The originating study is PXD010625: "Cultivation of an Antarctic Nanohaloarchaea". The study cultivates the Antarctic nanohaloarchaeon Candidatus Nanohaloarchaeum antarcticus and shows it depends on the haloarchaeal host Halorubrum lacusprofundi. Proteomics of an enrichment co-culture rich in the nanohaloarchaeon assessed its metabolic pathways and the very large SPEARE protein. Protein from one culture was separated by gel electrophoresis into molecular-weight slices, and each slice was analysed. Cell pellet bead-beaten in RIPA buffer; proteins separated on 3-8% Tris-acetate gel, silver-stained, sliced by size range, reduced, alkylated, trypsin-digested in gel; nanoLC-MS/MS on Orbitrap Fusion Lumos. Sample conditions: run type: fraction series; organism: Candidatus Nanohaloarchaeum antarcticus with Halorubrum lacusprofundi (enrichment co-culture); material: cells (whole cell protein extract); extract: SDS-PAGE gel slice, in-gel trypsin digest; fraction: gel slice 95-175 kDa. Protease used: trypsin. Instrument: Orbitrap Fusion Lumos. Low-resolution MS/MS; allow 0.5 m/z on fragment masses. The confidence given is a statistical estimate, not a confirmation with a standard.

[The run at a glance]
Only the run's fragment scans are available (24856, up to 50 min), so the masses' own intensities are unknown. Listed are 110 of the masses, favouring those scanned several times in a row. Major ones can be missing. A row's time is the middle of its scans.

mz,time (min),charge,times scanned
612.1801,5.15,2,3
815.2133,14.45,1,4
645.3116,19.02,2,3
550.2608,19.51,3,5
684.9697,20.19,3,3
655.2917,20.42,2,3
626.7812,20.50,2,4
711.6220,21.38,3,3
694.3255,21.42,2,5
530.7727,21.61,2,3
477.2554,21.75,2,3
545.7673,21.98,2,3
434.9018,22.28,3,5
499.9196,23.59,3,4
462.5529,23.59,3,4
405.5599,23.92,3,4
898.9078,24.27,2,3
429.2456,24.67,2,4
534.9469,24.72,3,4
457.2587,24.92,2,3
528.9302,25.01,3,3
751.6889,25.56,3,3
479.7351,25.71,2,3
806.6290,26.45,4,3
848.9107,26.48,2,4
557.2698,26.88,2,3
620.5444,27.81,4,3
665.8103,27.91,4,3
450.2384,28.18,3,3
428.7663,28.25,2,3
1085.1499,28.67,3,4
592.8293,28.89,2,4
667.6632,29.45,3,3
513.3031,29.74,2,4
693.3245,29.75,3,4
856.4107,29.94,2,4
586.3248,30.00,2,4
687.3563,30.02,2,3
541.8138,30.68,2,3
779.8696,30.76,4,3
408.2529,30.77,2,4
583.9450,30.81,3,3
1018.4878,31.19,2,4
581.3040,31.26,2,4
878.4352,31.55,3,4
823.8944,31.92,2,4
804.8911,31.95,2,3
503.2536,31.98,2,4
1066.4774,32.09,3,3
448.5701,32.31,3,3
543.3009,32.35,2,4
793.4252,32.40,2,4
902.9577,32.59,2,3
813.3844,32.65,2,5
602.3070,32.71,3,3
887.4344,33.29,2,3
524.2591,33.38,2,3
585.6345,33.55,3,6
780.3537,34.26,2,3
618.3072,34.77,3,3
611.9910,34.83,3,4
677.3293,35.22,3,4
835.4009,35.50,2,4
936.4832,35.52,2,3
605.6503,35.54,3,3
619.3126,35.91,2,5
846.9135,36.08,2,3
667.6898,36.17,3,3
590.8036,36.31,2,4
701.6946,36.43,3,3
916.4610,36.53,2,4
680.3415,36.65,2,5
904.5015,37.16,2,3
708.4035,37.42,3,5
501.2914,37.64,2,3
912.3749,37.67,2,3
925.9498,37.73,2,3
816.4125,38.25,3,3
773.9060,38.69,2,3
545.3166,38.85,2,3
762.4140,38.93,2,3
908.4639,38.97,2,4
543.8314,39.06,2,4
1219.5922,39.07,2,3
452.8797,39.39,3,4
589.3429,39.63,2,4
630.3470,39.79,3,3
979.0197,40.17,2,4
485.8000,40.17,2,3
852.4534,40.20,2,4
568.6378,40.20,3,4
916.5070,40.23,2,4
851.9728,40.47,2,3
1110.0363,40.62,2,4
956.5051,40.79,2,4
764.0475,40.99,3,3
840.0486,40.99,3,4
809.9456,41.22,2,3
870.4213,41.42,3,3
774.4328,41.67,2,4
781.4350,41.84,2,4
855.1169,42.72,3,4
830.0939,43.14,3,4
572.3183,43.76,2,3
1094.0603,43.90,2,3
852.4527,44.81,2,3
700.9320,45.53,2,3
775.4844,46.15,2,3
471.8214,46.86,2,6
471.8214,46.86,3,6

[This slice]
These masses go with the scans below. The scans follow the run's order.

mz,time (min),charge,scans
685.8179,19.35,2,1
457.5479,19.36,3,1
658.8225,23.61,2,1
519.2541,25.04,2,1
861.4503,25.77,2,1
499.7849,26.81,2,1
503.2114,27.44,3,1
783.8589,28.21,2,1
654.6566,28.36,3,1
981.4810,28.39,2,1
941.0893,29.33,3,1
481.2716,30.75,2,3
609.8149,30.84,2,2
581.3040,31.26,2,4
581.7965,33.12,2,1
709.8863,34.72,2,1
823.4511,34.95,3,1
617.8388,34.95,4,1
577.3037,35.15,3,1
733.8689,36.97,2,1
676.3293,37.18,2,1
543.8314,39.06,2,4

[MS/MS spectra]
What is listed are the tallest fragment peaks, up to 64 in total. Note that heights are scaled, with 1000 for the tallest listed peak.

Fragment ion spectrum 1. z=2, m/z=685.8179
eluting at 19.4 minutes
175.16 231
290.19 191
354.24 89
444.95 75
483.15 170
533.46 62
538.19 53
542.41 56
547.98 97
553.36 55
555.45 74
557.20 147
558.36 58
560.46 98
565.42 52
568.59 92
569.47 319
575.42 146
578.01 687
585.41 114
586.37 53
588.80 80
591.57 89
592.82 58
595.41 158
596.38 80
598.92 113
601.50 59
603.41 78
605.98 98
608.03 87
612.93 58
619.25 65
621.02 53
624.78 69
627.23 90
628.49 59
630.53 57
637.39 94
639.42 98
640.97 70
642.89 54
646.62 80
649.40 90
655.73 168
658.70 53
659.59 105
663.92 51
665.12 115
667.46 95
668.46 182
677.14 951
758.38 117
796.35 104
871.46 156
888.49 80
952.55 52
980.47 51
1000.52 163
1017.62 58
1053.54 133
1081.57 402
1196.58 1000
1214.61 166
Identified fragments:
175.16  y1 +R
290.19  y2 +D
575.42  y4 +RE
888.49  y7 +LAE
444.95  y7 2+
1017.62  y8 +E
578.01  y9 2+ +H
354.24  b3 +SEH
483.15  b4 +E
667.46  b6 +LA
796.35  b7 +E
952.55  b8 +R
1081.57  b9 +E
1196.58  b10 +D
598.92  b10 2+
758.38  y6-NH3
871.46  y7-NH3
1000.52  y8-NH3
649.40  b6-H2O
1053.54  a9
677.14  precursor-H2O 2+
Rank 1: SEHELAEREDR
Posterior probability: 99%

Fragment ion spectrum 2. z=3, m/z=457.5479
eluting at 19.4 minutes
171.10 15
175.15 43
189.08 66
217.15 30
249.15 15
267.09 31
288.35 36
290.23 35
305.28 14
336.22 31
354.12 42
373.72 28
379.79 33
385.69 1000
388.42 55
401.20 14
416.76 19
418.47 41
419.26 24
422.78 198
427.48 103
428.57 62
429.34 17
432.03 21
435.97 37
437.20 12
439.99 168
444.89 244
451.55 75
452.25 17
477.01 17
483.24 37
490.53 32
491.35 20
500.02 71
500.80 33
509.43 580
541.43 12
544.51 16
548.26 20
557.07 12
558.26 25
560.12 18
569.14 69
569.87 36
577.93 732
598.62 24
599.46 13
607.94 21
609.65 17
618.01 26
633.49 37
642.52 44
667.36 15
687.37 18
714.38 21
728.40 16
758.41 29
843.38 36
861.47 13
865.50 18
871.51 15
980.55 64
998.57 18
Same neutral mass as scan 1, at another charge and at about the same time. The peaks in common include scan 1's b3, b4, y1, y2, y7 2+ and y9 2+.
Identified fragments:
175.15  y1 +R
290.23  y2 +D
288.35  y4 2+ +RE
388.42  y6 2+ +AE
444.89  y7 2+ +L
509.43  y8 2+ +E
577.93  y9 2+ +H
385.69  y9 3+
642.52  y10 2+ +E
217.15  b2 +SE
354.12  b3 +H
483.24  b4 +E
558.26  y4-NH3
422.78  y10-H2O 3+
336.22  b3-H2O
189.08  a2
Rank 1: SEHELAEREDR
Posterior probability: 99%

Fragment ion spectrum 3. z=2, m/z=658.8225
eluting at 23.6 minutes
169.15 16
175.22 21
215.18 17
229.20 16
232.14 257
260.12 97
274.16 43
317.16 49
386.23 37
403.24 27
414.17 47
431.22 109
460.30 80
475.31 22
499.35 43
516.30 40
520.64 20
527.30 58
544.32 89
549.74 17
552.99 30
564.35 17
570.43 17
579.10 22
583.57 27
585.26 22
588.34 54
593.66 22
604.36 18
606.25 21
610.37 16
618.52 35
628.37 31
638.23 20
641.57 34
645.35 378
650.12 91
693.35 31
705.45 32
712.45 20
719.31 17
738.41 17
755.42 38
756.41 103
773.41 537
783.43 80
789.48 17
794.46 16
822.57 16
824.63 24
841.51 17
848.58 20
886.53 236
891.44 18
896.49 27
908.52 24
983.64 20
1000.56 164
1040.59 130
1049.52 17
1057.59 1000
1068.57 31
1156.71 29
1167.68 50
Identified fragments:
175.22  y1 +R
274.16  y2 +V
460.30  y4 +GE
588.34  y5 +Q
645.35  y6 +G
773.41  y7 +Q
886.53  y8 +I
1000.56  y9 +N
1057.59  y10 +G
1156.71  y11 +V
260.12  b2 +C[Carbamidomethyl]V
317.16  b3 +G
431.22  b4 +N
544.32  b5 +I
386.23  y3-NH3
628.37  y6-NH3
755.42  y7-H2O
756.41  y7-NH3
1040.59  y10-NH3
414.17  b4-NH3
527.30  b5-NH3
896.49  b9-H2O
232.14  a2
516.30  a5
650.12  precursor-H2O 2+
Rank 1: C[Carbamidomethyl]VGNIQGQGEVR
Posterior probability: 99%

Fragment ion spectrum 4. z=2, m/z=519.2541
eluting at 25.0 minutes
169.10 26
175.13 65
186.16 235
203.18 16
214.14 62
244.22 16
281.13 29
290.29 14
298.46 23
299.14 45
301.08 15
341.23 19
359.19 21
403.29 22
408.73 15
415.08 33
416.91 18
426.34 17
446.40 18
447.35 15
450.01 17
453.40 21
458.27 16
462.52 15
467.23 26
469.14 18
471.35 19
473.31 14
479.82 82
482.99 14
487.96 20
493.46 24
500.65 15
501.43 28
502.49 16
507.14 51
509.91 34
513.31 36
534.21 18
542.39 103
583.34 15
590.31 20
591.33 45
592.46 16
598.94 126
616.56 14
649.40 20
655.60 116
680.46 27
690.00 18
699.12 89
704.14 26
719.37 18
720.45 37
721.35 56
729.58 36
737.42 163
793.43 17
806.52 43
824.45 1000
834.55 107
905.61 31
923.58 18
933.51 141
Identified fragments:
175.13  y1 +R
403.29  y3 +LD
680.46  y5 +YN
737.42  y6 +G
824.45  y7 +S
214.14  b2 +NV
806.52  y7-H2O
905.61  y8-H2O
186.16  a2
Rank 1: NVSGYNLDR
Posterior probability: 99%

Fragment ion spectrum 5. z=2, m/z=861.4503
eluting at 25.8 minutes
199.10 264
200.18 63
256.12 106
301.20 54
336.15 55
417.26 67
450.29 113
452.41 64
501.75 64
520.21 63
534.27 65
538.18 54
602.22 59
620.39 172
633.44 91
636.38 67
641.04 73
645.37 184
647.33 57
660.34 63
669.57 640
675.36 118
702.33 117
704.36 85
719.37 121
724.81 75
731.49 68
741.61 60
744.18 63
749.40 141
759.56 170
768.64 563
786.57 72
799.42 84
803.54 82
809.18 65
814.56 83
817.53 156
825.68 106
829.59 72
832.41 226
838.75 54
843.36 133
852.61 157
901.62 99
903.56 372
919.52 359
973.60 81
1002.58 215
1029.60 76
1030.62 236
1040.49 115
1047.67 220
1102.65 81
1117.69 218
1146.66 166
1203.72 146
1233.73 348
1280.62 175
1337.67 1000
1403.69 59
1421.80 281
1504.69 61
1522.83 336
Identified fragments:
620.39  y6
749.40  y7 +E
919.52  y9 +GL
1047.67  y10 +Q
1146.66  y11 +V
1233.73  y12 +S
1421.80  y14 +ST
1522.83  y15 +T
200.18  b2 +AK
301.20  b3 +T
675.36  b7
803.54  b8 +Q
973.60  b10 +GL
1102.65  b11 +E
731.49  y7-H2O
901.62  y9-H2O
1029.60  y10-H2O
1030.62  y10-NH3
1403.69  y14-H2O
1504.69  y15-H2O
786.57  b8-NH3
647.33  a7
852.61  precursor-H2O 2+
Rank 1: AKTSTSVQGLEGSDTLK
Posterior probability: 99%

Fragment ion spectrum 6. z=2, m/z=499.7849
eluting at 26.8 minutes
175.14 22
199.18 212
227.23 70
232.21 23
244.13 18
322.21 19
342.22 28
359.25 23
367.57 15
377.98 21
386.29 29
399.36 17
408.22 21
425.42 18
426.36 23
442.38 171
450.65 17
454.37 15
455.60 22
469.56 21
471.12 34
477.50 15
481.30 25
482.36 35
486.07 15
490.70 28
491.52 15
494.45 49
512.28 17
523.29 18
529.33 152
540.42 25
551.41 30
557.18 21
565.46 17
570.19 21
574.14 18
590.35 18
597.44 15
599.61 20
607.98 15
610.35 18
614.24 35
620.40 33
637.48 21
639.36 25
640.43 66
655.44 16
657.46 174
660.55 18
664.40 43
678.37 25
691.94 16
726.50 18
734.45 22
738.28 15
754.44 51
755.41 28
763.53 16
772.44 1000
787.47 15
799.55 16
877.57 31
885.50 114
Identified fragments:
175.14  y1 +R
232.21  y2 +G
442.38  y4 +PI
529.33  y5 +S
657.46  y6 +Q
772.44  y7 +D
885.50  y8 +I
227.23  b2 +LI
342.22  b3 +D
639.36  y6-H2O
640.43  y6-NH3
754.44  y7-H2O
199.18  a2
Rank 1: LIDQSPIGR
Posterior probability: 99%

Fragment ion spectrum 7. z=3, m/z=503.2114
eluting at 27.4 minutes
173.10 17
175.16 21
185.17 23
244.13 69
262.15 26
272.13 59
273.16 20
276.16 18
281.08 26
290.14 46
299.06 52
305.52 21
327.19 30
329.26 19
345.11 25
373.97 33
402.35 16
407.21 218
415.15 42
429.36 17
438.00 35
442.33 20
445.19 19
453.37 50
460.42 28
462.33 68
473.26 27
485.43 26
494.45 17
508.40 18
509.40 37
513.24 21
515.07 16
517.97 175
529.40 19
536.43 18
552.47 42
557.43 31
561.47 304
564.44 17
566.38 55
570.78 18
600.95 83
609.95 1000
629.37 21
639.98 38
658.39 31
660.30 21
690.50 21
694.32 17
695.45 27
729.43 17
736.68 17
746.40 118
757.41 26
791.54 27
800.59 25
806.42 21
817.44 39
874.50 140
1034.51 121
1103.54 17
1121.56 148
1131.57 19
Identified fragments:
175.16  y1 +R
462.33  y3 +WT
746.40  y5 +HF
817.44  y6 +A
874.50  y7 +G
438.00  y7 2+
1034.51  y8 +C[Carbamidomethyl]
517.97  y8 2+
1121.56  y9 +S
561.47  y9 2+
609.95  y10 2+ +P
407.21  y10 3+
290.14  b2 +EC[Carbamidomethyl]
600.95  y10-H2O 2+
272.13  b2-H2O
262.15  a2
Rank 1: EC[Carbamidomethyl]PSC[Carbamidomethyl]GAHFWTR
Posterior probability: 99%

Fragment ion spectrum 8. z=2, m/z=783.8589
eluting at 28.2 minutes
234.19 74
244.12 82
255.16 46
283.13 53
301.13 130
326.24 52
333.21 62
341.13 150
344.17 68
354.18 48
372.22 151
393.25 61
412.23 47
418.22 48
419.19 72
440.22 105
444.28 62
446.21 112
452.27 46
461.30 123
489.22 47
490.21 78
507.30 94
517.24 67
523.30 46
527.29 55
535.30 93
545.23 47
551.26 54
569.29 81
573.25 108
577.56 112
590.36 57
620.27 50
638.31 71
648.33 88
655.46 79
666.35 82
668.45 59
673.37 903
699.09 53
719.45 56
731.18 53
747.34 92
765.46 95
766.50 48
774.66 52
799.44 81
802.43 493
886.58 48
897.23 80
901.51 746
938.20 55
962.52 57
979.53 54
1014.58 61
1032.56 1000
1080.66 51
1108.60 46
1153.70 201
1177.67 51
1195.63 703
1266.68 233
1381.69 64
Identified fragments:
234.19  y2 +SK
333.21  y3 +V
461.30  y4 +Q
673.37  y6 +PD
802.43  y7 +E
901.51  y8 +V
1032.56  y9 +M
1195.63  y10 +Y
1266.68  y11 +A
1381.69  y12 +D
301.13  b4
372.22  b5 +A
535.30  b6 +Y
666.35  b7 +M
765.46  b8 +V
444.28  y4-NH3
655.46  y6-H2O
1014.58  y9-H2O
1177.67  y10-H2O
283.13  b4-H2O
354.18  b5-H2O
517.24  b6-H2O
648.33  b7-H2O
747.34  b8-H2O
344.17  a5
507.30  a6
638.31  a7
766.50  b8 iso1
Rank 1: GAGDAYMVEPDQVSK
Posterior probability: 99%

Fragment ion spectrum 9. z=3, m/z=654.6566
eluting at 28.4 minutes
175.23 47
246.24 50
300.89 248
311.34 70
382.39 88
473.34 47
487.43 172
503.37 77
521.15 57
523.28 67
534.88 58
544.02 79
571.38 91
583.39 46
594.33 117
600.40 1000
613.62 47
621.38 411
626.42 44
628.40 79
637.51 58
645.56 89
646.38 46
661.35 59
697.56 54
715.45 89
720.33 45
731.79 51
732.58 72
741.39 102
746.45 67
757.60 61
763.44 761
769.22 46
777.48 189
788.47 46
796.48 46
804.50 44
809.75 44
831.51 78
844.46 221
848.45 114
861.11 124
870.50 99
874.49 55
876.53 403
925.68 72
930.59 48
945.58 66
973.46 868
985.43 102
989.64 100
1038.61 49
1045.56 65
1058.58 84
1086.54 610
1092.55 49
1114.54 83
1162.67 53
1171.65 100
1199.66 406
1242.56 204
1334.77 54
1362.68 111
Identified fragments:
175.23  y1 +R
246.24  y2 +A
503.37  y4 +QE
600.40  y5 +P
300.89  y5 2+
763.44  y6 +Y
382.39  y6 2+
876.53  y7 +L
989.64  y8 +L
1334.77  y11 +SEE
571.38  b5
628.40  b6 +G
715.45  b7 +S
844.46  b8 +E
973.46  b9 +E
487.43  b9 2+
1086.54  b10 +L
544.02  b10 2+
1199.66  b11 +L
1362.68  b12 +Y
583.39  y5-NH3
746.45  y6-NH3
534.88  b10-H2O 2+
1058.58  a10
1171.65  a11
Rank 1: VREADGSEELLYPQEAR
Posterior probability: 99%

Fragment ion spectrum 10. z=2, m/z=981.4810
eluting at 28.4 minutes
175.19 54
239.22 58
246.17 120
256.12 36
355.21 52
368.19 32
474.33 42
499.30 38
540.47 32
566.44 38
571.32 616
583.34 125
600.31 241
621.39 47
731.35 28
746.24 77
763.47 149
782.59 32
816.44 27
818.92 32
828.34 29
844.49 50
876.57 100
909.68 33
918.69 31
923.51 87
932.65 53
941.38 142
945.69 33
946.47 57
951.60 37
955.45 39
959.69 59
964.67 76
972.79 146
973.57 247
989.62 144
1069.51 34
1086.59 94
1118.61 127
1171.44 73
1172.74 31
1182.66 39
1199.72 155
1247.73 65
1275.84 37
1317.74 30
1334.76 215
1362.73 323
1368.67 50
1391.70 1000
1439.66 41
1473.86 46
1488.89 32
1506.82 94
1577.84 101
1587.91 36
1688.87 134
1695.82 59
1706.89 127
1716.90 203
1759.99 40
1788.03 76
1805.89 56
The same neutral mass as scan 9, in a different charge state and at about the same time. The peaks in common include that scan's b11, b12, y1, y2, y6, y7, y8 and y11.
Identified fragments:
175.19  y1 +R
246.17  y2 +A
763.47  y6
876.57  y7 +L
989.62  y8 +L
1118.61  y9 +E
1247.73  y10 +E
1334.76  y11 +S
1391.70  y12 +G
1506.82  y13 +D
1577.84  y14 +A
1706.89  y15 +E
256.12  b2 +VR
571.32  b5 +EAD
844.49  b8 +GSE
973.57  b9 +E
1086.59  b10 +L
1199.72  b11 +L
1362.73  b12 +Y
1587.91  b14 +PQ
1716.90  b15 +E
1788.03  b16 +A
583.34  y5-NH3
1317.74  y11-NH3
1488.89  y13-H2O
239.22  b2-NH3
368.19  b3-NH3
955.45  b9-H2O
1069.51  b10-NH3
1182.66  b11-NH3
816.44  a8
1759.99  a16
600.31  y5 or a6
1688.87  y15-H2O or a15
972.79  precursor-H2O 2+
Rank 1: VREADGSEELLYPQEAR
Posterior probability: 99%

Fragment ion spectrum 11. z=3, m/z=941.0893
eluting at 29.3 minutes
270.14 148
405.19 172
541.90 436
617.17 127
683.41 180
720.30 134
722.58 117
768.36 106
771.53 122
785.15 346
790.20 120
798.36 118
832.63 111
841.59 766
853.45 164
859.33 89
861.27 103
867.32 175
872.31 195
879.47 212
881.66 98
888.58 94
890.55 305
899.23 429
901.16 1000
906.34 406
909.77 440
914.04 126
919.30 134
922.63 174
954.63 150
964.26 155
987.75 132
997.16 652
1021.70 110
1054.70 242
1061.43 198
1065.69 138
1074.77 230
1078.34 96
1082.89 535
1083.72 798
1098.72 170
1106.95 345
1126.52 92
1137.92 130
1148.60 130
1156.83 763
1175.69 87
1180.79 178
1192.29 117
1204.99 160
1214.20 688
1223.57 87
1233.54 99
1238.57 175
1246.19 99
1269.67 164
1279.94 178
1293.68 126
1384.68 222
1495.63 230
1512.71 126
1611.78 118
Identified fragments: no assignments
Rank 1: unassigned

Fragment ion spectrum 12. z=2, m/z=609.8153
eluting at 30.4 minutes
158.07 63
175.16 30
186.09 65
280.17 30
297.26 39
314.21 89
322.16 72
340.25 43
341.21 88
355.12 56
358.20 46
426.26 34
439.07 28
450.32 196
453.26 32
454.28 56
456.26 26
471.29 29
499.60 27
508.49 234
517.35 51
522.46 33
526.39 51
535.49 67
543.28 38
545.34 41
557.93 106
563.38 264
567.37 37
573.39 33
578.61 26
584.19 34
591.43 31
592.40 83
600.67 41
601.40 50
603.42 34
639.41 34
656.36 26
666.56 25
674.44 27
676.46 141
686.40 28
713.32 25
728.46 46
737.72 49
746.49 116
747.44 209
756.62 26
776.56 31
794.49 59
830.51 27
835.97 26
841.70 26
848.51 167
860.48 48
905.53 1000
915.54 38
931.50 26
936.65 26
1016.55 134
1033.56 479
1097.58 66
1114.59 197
Identified fragments:
175.16  y1 +R
322.16  y2 +F
450.32  y3 +Q
563.38  y4 +I
676.46  y5 +I
848.51  y6 +D[Carbamidomethyl]
905.53  y7 +G
453.26  y7 2+
1033.56  y8 +Q
517.35  y8 2+
186.09  b2 +NA
314.21  b3 +Q
543.28  b5 +GD[Carbamidomethyl]
656.36  b6 +I
545.34  y4-H2O
830.51  y6-H2O
508.49  y8-H2O 2+
297.26  b3-NH3
1016.55  y8-NH3 or a9
Rank 1: NAQGD[Carbamidomethyl]IIQFR
Posterior probability: 90%

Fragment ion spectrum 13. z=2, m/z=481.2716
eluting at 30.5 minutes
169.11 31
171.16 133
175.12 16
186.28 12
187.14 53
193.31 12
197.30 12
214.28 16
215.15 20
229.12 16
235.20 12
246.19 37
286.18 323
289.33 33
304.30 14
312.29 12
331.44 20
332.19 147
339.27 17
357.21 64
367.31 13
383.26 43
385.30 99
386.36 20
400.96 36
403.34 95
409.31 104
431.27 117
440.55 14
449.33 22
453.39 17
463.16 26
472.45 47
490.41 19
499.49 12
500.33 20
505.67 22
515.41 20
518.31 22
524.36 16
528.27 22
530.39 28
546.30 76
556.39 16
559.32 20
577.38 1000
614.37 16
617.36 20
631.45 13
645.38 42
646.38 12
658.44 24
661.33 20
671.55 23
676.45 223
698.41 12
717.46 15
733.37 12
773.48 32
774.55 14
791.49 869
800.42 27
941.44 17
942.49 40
Identified fragments:
246.19  y2 +VK
409.31  y3 +Y
577.38  y5 +PA
289.33  y5 2+
676.45  y6 +V
791.49  y7 +D
171.16  b2 +GL
286.18  b3 +D
385.30  b4 +V
559.32  y5-H2O
658.44  y6-H2O
773.48  y7-H2O
357.21  a4
472.45  precursor-H2O 2+
386.36  b4 iso1
774.55  y7-H2O iso1
Rank 1: GLDVPAYVK
Posterior probability: 99%

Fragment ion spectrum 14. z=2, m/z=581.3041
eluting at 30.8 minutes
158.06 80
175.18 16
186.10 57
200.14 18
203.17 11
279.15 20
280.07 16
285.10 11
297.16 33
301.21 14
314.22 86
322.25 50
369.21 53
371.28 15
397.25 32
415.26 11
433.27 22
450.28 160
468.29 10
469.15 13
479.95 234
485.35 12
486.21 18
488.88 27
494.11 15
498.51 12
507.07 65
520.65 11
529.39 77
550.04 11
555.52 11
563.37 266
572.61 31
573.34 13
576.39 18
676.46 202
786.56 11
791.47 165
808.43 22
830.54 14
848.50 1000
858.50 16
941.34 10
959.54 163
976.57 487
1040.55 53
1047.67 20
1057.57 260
Compared with scan 12, this peptide measures about 57.02 Da lighter. The peaks in common include that scan's b2, b3, y1, y2, y3, y4 and y5. Shifted by that mass, divided by the ion's charge: that scan's b5 to 486.21, y6 to 791.47, y7 to 848.50, y8 to 976.57, y8 2+ to 488.88.
Identified fragments:
175.18  y1 +R
322.25  y2 +F
450.28  y3 +Q
563.37  y4 +I
676.46  y5 +I
791.47  y6 +D
848.50  y7 +G
976.57  y8 +Q
488.88  y8 2+
1047.67  y9 +A
186.10  b2 +NA
314.22  b3 +Q
486.21  b5 +GD
433.27  y3-NH3
479.95  y8-H2O 2+
297.16  b3-NH3
158.06  a2 or y1-NH3
959.54  y8-NH3 or a9
Rank 1: NAQGDIIQFR
Posterior probability: 99%

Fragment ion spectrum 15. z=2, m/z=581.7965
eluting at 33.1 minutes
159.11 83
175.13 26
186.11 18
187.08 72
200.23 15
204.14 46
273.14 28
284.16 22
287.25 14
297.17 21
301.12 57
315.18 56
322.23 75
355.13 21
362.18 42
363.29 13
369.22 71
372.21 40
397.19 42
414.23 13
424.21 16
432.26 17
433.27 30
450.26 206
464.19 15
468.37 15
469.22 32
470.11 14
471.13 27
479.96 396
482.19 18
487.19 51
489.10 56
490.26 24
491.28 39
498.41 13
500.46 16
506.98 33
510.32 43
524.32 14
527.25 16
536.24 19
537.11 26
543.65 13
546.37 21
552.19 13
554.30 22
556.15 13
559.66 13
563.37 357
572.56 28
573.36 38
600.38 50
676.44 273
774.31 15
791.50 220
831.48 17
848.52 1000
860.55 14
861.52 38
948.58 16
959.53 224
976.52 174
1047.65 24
Relative to scan 14, the neutral mass is about 0.98 Da heavier. The peaks in common include that scan's y2, y3, y4, y5, y6, y7, y8 and y9.
Identified fragments:
175.13  y1 +R
322.23  y2 +F
450.26  y3 +Q
563.37  y4 +I
676.44  y5 +I
791.50  y6 +D
848.52  y7 +G
976.52  y8 +Q
1047.65  y9 +A
187.08  b2 +N[Deamidated]A
315.18  b3 +Q
372.21  b4 +G
487.19  b5 +D
600.38  b6 +I
433.27  y3-NH3
546.37  y4-NH3
959.53  y8-NH3
479.96  y8-H2O 2+
297.17  b3-H2O
355.13  b4-NH3
469.22  b5-H2O
159.11  a2
Rank 1: N[Deamidated]AQGDIIQFR
Posterior probability: 99%

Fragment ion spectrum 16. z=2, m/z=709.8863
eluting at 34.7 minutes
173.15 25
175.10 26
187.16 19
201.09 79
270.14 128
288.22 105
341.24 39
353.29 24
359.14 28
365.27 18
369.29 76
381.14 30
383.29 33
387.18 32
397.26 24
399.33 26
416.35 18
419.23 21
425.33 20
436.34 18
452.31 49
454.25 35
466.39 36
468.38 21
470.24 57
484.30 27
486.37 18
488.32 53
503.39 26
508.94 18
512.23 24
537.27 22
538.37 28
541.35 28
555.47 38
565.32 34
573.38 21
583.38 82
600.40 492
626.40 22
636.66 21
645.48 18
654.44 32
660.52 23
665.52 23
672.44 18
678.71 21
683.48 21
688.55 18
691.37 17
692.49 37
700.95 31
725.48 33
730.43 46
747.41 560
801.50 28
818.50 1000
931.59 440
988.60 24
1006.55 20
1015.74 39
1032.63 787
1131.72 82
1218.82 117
Identified fragments:
175.10  y1 +R
416.35  y3 +QL
503.39  y4 +S
600.40  y5 +P
747.41  y6 +F
818.50  y7 +A
931.59  y8 +I
466.39  y8 2+
1032.63  y9 +T
1131.72  y10 +V
1218.82  y11 +S
201.09  b2 +AE
387.18  b4 +SV
488.32  b5 +T
672.44  b7 +IA
399.33  y3-NH3
730.43  y6-NH3
270.14  b3-H2O
369.29  b4-H2O
470.24  b5-H2O
654.44  b7-H2O
173.15  a2
359.14  a4
573.38  a6
288.22  y2 or b3
583.38  b6-H2O or y5-NH3
700.95  precursor-H2O 2+
Rank 1: AESVTIAFPSQLR
Posterior probability: 98%

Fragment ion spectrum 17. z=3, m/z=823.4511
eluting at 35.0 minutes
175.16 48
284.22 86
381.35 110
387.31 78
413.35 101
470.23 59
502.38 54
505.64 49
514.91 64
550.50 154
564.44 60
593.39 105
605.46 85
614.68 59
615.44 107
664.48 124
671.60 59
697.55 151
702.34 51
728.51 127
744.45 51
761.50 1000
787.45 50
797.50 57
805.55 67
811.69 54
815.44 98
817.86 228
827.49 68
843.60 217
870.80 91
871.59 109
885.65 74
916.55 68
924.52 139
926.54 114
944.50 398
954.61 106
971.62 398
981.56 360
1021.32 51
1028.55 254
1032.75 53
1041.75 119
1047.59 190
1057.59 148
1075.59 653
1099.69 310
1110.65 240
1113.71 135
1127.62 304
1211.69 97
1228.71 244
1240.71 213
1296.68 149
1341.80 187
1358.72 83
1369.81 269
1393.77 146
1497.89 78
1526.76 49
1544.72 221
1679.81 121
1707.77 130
Identified fragments:
175.16  y1 +R
387.31  y3 +VL
502.38  y4 +D
615.44  y5 +I
728.51  y6 +I
843.60  y7 +D
971.62  y8 +Q
1099.69  y9 +K
550.50  y9 2+
1228.71  y10 +E
1341.80  y11 +L
671.60  y11 2+
827.49  b7
1028.55  b10 +GSG
514.91  b10 2+
1127.62  b11 +V
564.44  b11 2+
1240.71  b12 +L
1369.81  b13 +E
870.80  b16 2+ +KQD
1041.75  b19 2+ +IID
954.61  y8-NH3
1211.69  y10-NH3
1032.75  b19-H2O 2+
817.86  precursor-H2O 3+
Rank 1: LGREELEGSGVLEKQDIIDVLR
Posterior probability: 99%

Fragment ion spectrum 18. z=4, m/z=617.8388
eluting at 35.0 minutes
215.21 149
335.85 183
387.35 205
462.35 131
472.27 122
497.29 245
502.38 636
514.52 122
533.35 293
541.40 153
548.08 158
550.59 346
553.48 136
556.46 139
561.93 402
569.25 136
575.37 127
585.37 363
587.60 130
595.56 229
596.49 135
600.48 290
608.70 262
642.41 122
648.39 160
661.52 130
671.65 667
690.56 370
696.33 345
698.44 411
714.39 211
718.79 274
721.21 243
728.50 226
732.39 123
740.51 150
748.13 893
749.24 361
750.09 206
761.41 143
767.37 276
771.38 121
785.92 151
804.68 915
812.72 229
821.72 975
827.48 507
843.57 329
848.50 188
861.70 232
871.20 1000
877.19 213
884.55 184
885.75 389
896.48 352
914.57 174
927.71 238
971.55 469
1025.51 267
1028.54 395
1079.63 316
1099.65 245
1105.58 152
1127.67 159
Same neutral mass as scan 17, in a different charge state and at about the same time. The peaks in common include scan 17's b16 2+, y3, y4, y6, y7, y9, y9 2+ and y11 2+.
Identified fragments:
387.35  y3 +VLR
502.38  y4 +D
728.50  y6 +II
843.57  y7 +D
1099.65  y9 +KQ
550.59  y9 2+
671.65  y11 2+ +LE
721.21  y12 2+ +V
821.72  y15 2+ +GSG
585.37  b5
698.44  b6 +L
827.48  b7 +E
884.55  b8 +G
1028.54  b10 +SG
1127.67  b11 +V
871.20  b16 2+
927.71  b17 2+ +I
877.19  y16-H2O 2+
804.68  b15-H2O 2+
740.51  b14-H2O 2+ or y13-H2O 2+
971.55  b9 or y8
Rank 1: LGREELEGSGVLEKQDIIDVLR
Posterior probability: 99%

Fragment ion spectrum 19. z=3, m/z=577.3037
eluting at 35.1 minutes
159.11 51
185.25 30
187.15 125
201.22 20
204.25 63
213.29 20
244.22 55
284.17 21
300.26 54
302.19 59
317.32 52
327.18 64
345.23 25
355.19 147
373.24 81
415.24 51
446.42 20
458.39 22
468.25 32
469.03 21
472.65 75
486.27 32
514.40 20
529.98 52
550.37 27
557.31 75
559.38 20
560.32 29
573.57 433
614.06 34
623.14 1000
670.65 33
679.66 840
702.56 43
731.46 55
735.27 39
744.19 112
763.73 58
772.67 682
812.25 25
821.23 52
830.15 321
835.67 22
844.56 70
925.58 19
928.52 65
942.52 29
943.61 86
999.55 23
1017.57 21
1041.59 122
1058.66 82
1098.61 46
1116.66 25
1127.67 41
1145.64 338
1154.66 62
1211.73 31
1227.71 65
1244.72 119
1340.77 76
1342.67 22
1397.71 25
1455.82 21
Identified fragments:
204.25  y2 +GK
317.32  y3 +I
446.42  y4 +E
731.46  y6 +RE
844.56  y7 +L
943.61  y8 +V
1058.66  y9 +D
529.98  y9 2+
1145.64  y10 +S
573.57  y10 2+
1244.72  y11 +V
623.14  y11 2+
679.66  y12 2+ +I
744.19  y13 2+ +E
772.67  y14 2+ +G
830.15  y15 2+ +D
187.15  b2 +AD
244.22  b3 +G
373.24  b4 +E
486.27  b5 +I
999.55  b10
300.26  y3-NH3
925.58  y8-H2O
1041.59  y9-NH3
1227.71  y11-NH3
1340.77  y12-NH3
355.19  b4-H2O
468.25  b5-H2O
345.23  a4
Rank 1: ADGEIVSDVLREEIGK
Posterior probability: 99%

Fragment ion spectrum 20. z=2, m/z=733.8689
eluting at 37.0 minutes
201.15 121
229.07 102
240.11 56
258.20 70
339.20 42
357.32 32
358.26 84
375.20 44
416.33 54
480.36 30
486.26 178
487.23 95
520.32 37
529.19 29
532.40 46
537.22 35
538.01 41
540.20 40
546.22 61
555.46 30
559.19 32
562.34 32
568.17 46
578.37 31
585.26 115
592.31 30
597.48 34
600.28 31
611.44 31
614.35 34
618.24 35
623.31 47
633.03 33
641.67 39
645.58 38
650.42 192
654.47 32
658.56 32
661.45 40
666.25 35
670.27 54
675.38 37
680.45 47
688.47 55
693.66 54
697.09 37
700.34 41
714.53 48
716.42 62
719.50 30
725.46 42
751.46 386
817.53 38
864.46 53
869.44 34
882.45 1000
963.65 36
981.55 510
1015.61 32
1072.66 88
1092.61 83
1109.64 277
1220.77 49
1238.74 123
Identified fragments:
416.33  y3 +QLR
650.42  y5 +YA
751.46  y6 +T
882.45  y7 +M
981.55  y8 +V
1109.64  y9 +Q
555.46  y9 2+
1238.74  y10 +E
229.07  b2 +DL
358.26  b3 +E
486.26  b4 +Q
585.26  b5 +V
716.42  b6 +M
817.53  b7 +T
864.46  y7-H2O
1092.61  y9-NH3
201.15  a2
Rank 1: DLEQVMTYAQLR
Posterior probability: 99%

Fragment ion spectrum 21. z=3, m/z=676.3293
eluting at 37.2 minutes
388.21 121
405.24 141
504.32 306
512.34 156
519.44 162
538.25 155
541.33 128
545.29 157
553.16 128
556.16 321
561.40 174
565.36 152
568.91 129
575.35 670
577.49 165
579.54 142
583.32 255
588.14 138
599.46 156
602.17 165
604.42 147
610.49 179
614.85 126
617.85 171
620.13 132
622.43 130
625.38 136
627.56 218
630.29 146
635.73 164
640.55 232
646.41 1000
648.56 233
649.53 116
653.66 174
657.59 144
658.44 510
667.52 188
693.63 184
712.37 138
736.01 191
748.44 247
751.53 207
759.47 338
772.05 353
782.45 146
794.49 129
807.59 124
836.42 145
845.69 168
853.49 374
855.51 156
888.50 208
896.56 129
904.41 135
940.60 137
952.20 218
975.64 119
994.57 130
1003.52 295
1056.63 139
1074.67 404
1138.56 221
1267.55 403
Identified fragments:
405.24  y3 +ETR
504.32  y4 +V
575.35  y5 +A
646.41  y6 +A
759.47  y7 +L
888.50  y8 +E
1003.52  y9 +D
1074.67  y10 +A
736.01  y14 2+
388.21  b5
556.16  b7 +PA
782.45  b9 +PE
853.49  b10 +A
512.34  b12 2+ +VA
1138.56  b13 +D
1267.55  b14 +E
538.25  b7-H2O or y10 2+
625.38  b14-H2O 2+ or a8
Rank 1: DSAGGPAPEAVADELAAVETR as its M+1 isotope
Posterior probability: 99%

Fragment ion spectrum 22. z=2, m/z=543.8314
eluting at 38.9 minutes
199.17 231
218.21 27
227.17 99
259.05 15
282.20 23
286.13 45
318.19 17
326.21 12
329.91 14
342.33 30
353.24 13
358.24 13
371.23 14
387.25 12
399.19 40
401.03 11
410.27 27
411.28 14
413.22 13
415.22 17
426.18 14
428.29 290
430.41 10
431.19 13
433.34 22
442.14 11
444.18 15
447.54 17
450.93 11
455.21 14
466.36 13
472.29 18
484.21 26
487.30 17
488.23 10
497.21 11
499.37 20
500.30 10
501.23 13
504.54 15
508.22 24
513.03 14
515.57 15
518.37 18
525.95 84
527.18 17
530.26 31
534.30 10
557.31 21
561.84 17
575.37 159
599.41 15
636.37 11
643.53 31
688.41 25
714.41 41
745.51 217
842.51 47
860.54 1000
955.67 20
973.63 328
Identified fragments:
218.21  y2 +AK
428.29  y4 +PI
575.37  y5 +F
688.41  y6 +L
745.51  y7 +G
860.54  y8 +D
973.63  y9 +L
227.17  b2 +IL
342.33  b3 +D
399.19  b4 +G
410.27  y4-H2O
557.31  y5-H2O
842.51  y8-H2O
199.17  a2
Rank 1: ILDGLFPIAK
Posterior probability: 99%

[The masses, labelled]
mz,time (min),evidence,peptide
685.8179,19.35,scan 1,SEHELAEREDR
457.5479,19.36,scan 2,SEHELAEREDR
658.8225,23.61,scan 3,C[Carbamidomethyl]VGNIQGQGEVR
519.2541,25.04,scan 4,NVSGYNLDR
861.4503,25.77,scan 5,AKTSTSVQGLEGSDTLK
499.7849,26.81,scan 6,LIDQSPIGR
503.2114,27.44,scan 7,EC[Carbamidomethyl]PSC[Carbamidomethyl]GAHFWTR
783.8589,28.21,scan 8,GAGDAYMVEPDQVSK
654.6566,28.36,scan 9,VREADGSEELLYPQEAR
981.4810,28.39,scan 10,VREADGSEELLYPQEAR
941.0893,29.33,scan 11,unknown
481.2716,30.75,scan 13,GLDVPAYVK
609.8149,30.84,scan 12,NAQGD[Carbamidomethyl]IIQFR
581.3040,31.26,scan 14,NAQGDIIQFR
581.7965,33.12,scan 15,N[Deamidated]AQGDIIQFR
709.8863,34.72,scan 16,AESVTIAFPSQLR
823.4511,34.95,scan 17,LGREELEGSGVLEKQDIIDVLR
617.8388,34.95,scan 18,LGREELEGSGVLEKQDIIDVLR
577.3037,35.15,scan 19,ADGEIVSDVLREEIGK
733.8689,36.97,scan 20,DLEQVMTYAQLR
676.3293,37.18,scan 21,DSAGGPAPEAVADELAAVETR as its M+1 isotope
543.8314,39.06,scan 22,ILDGLFPIAK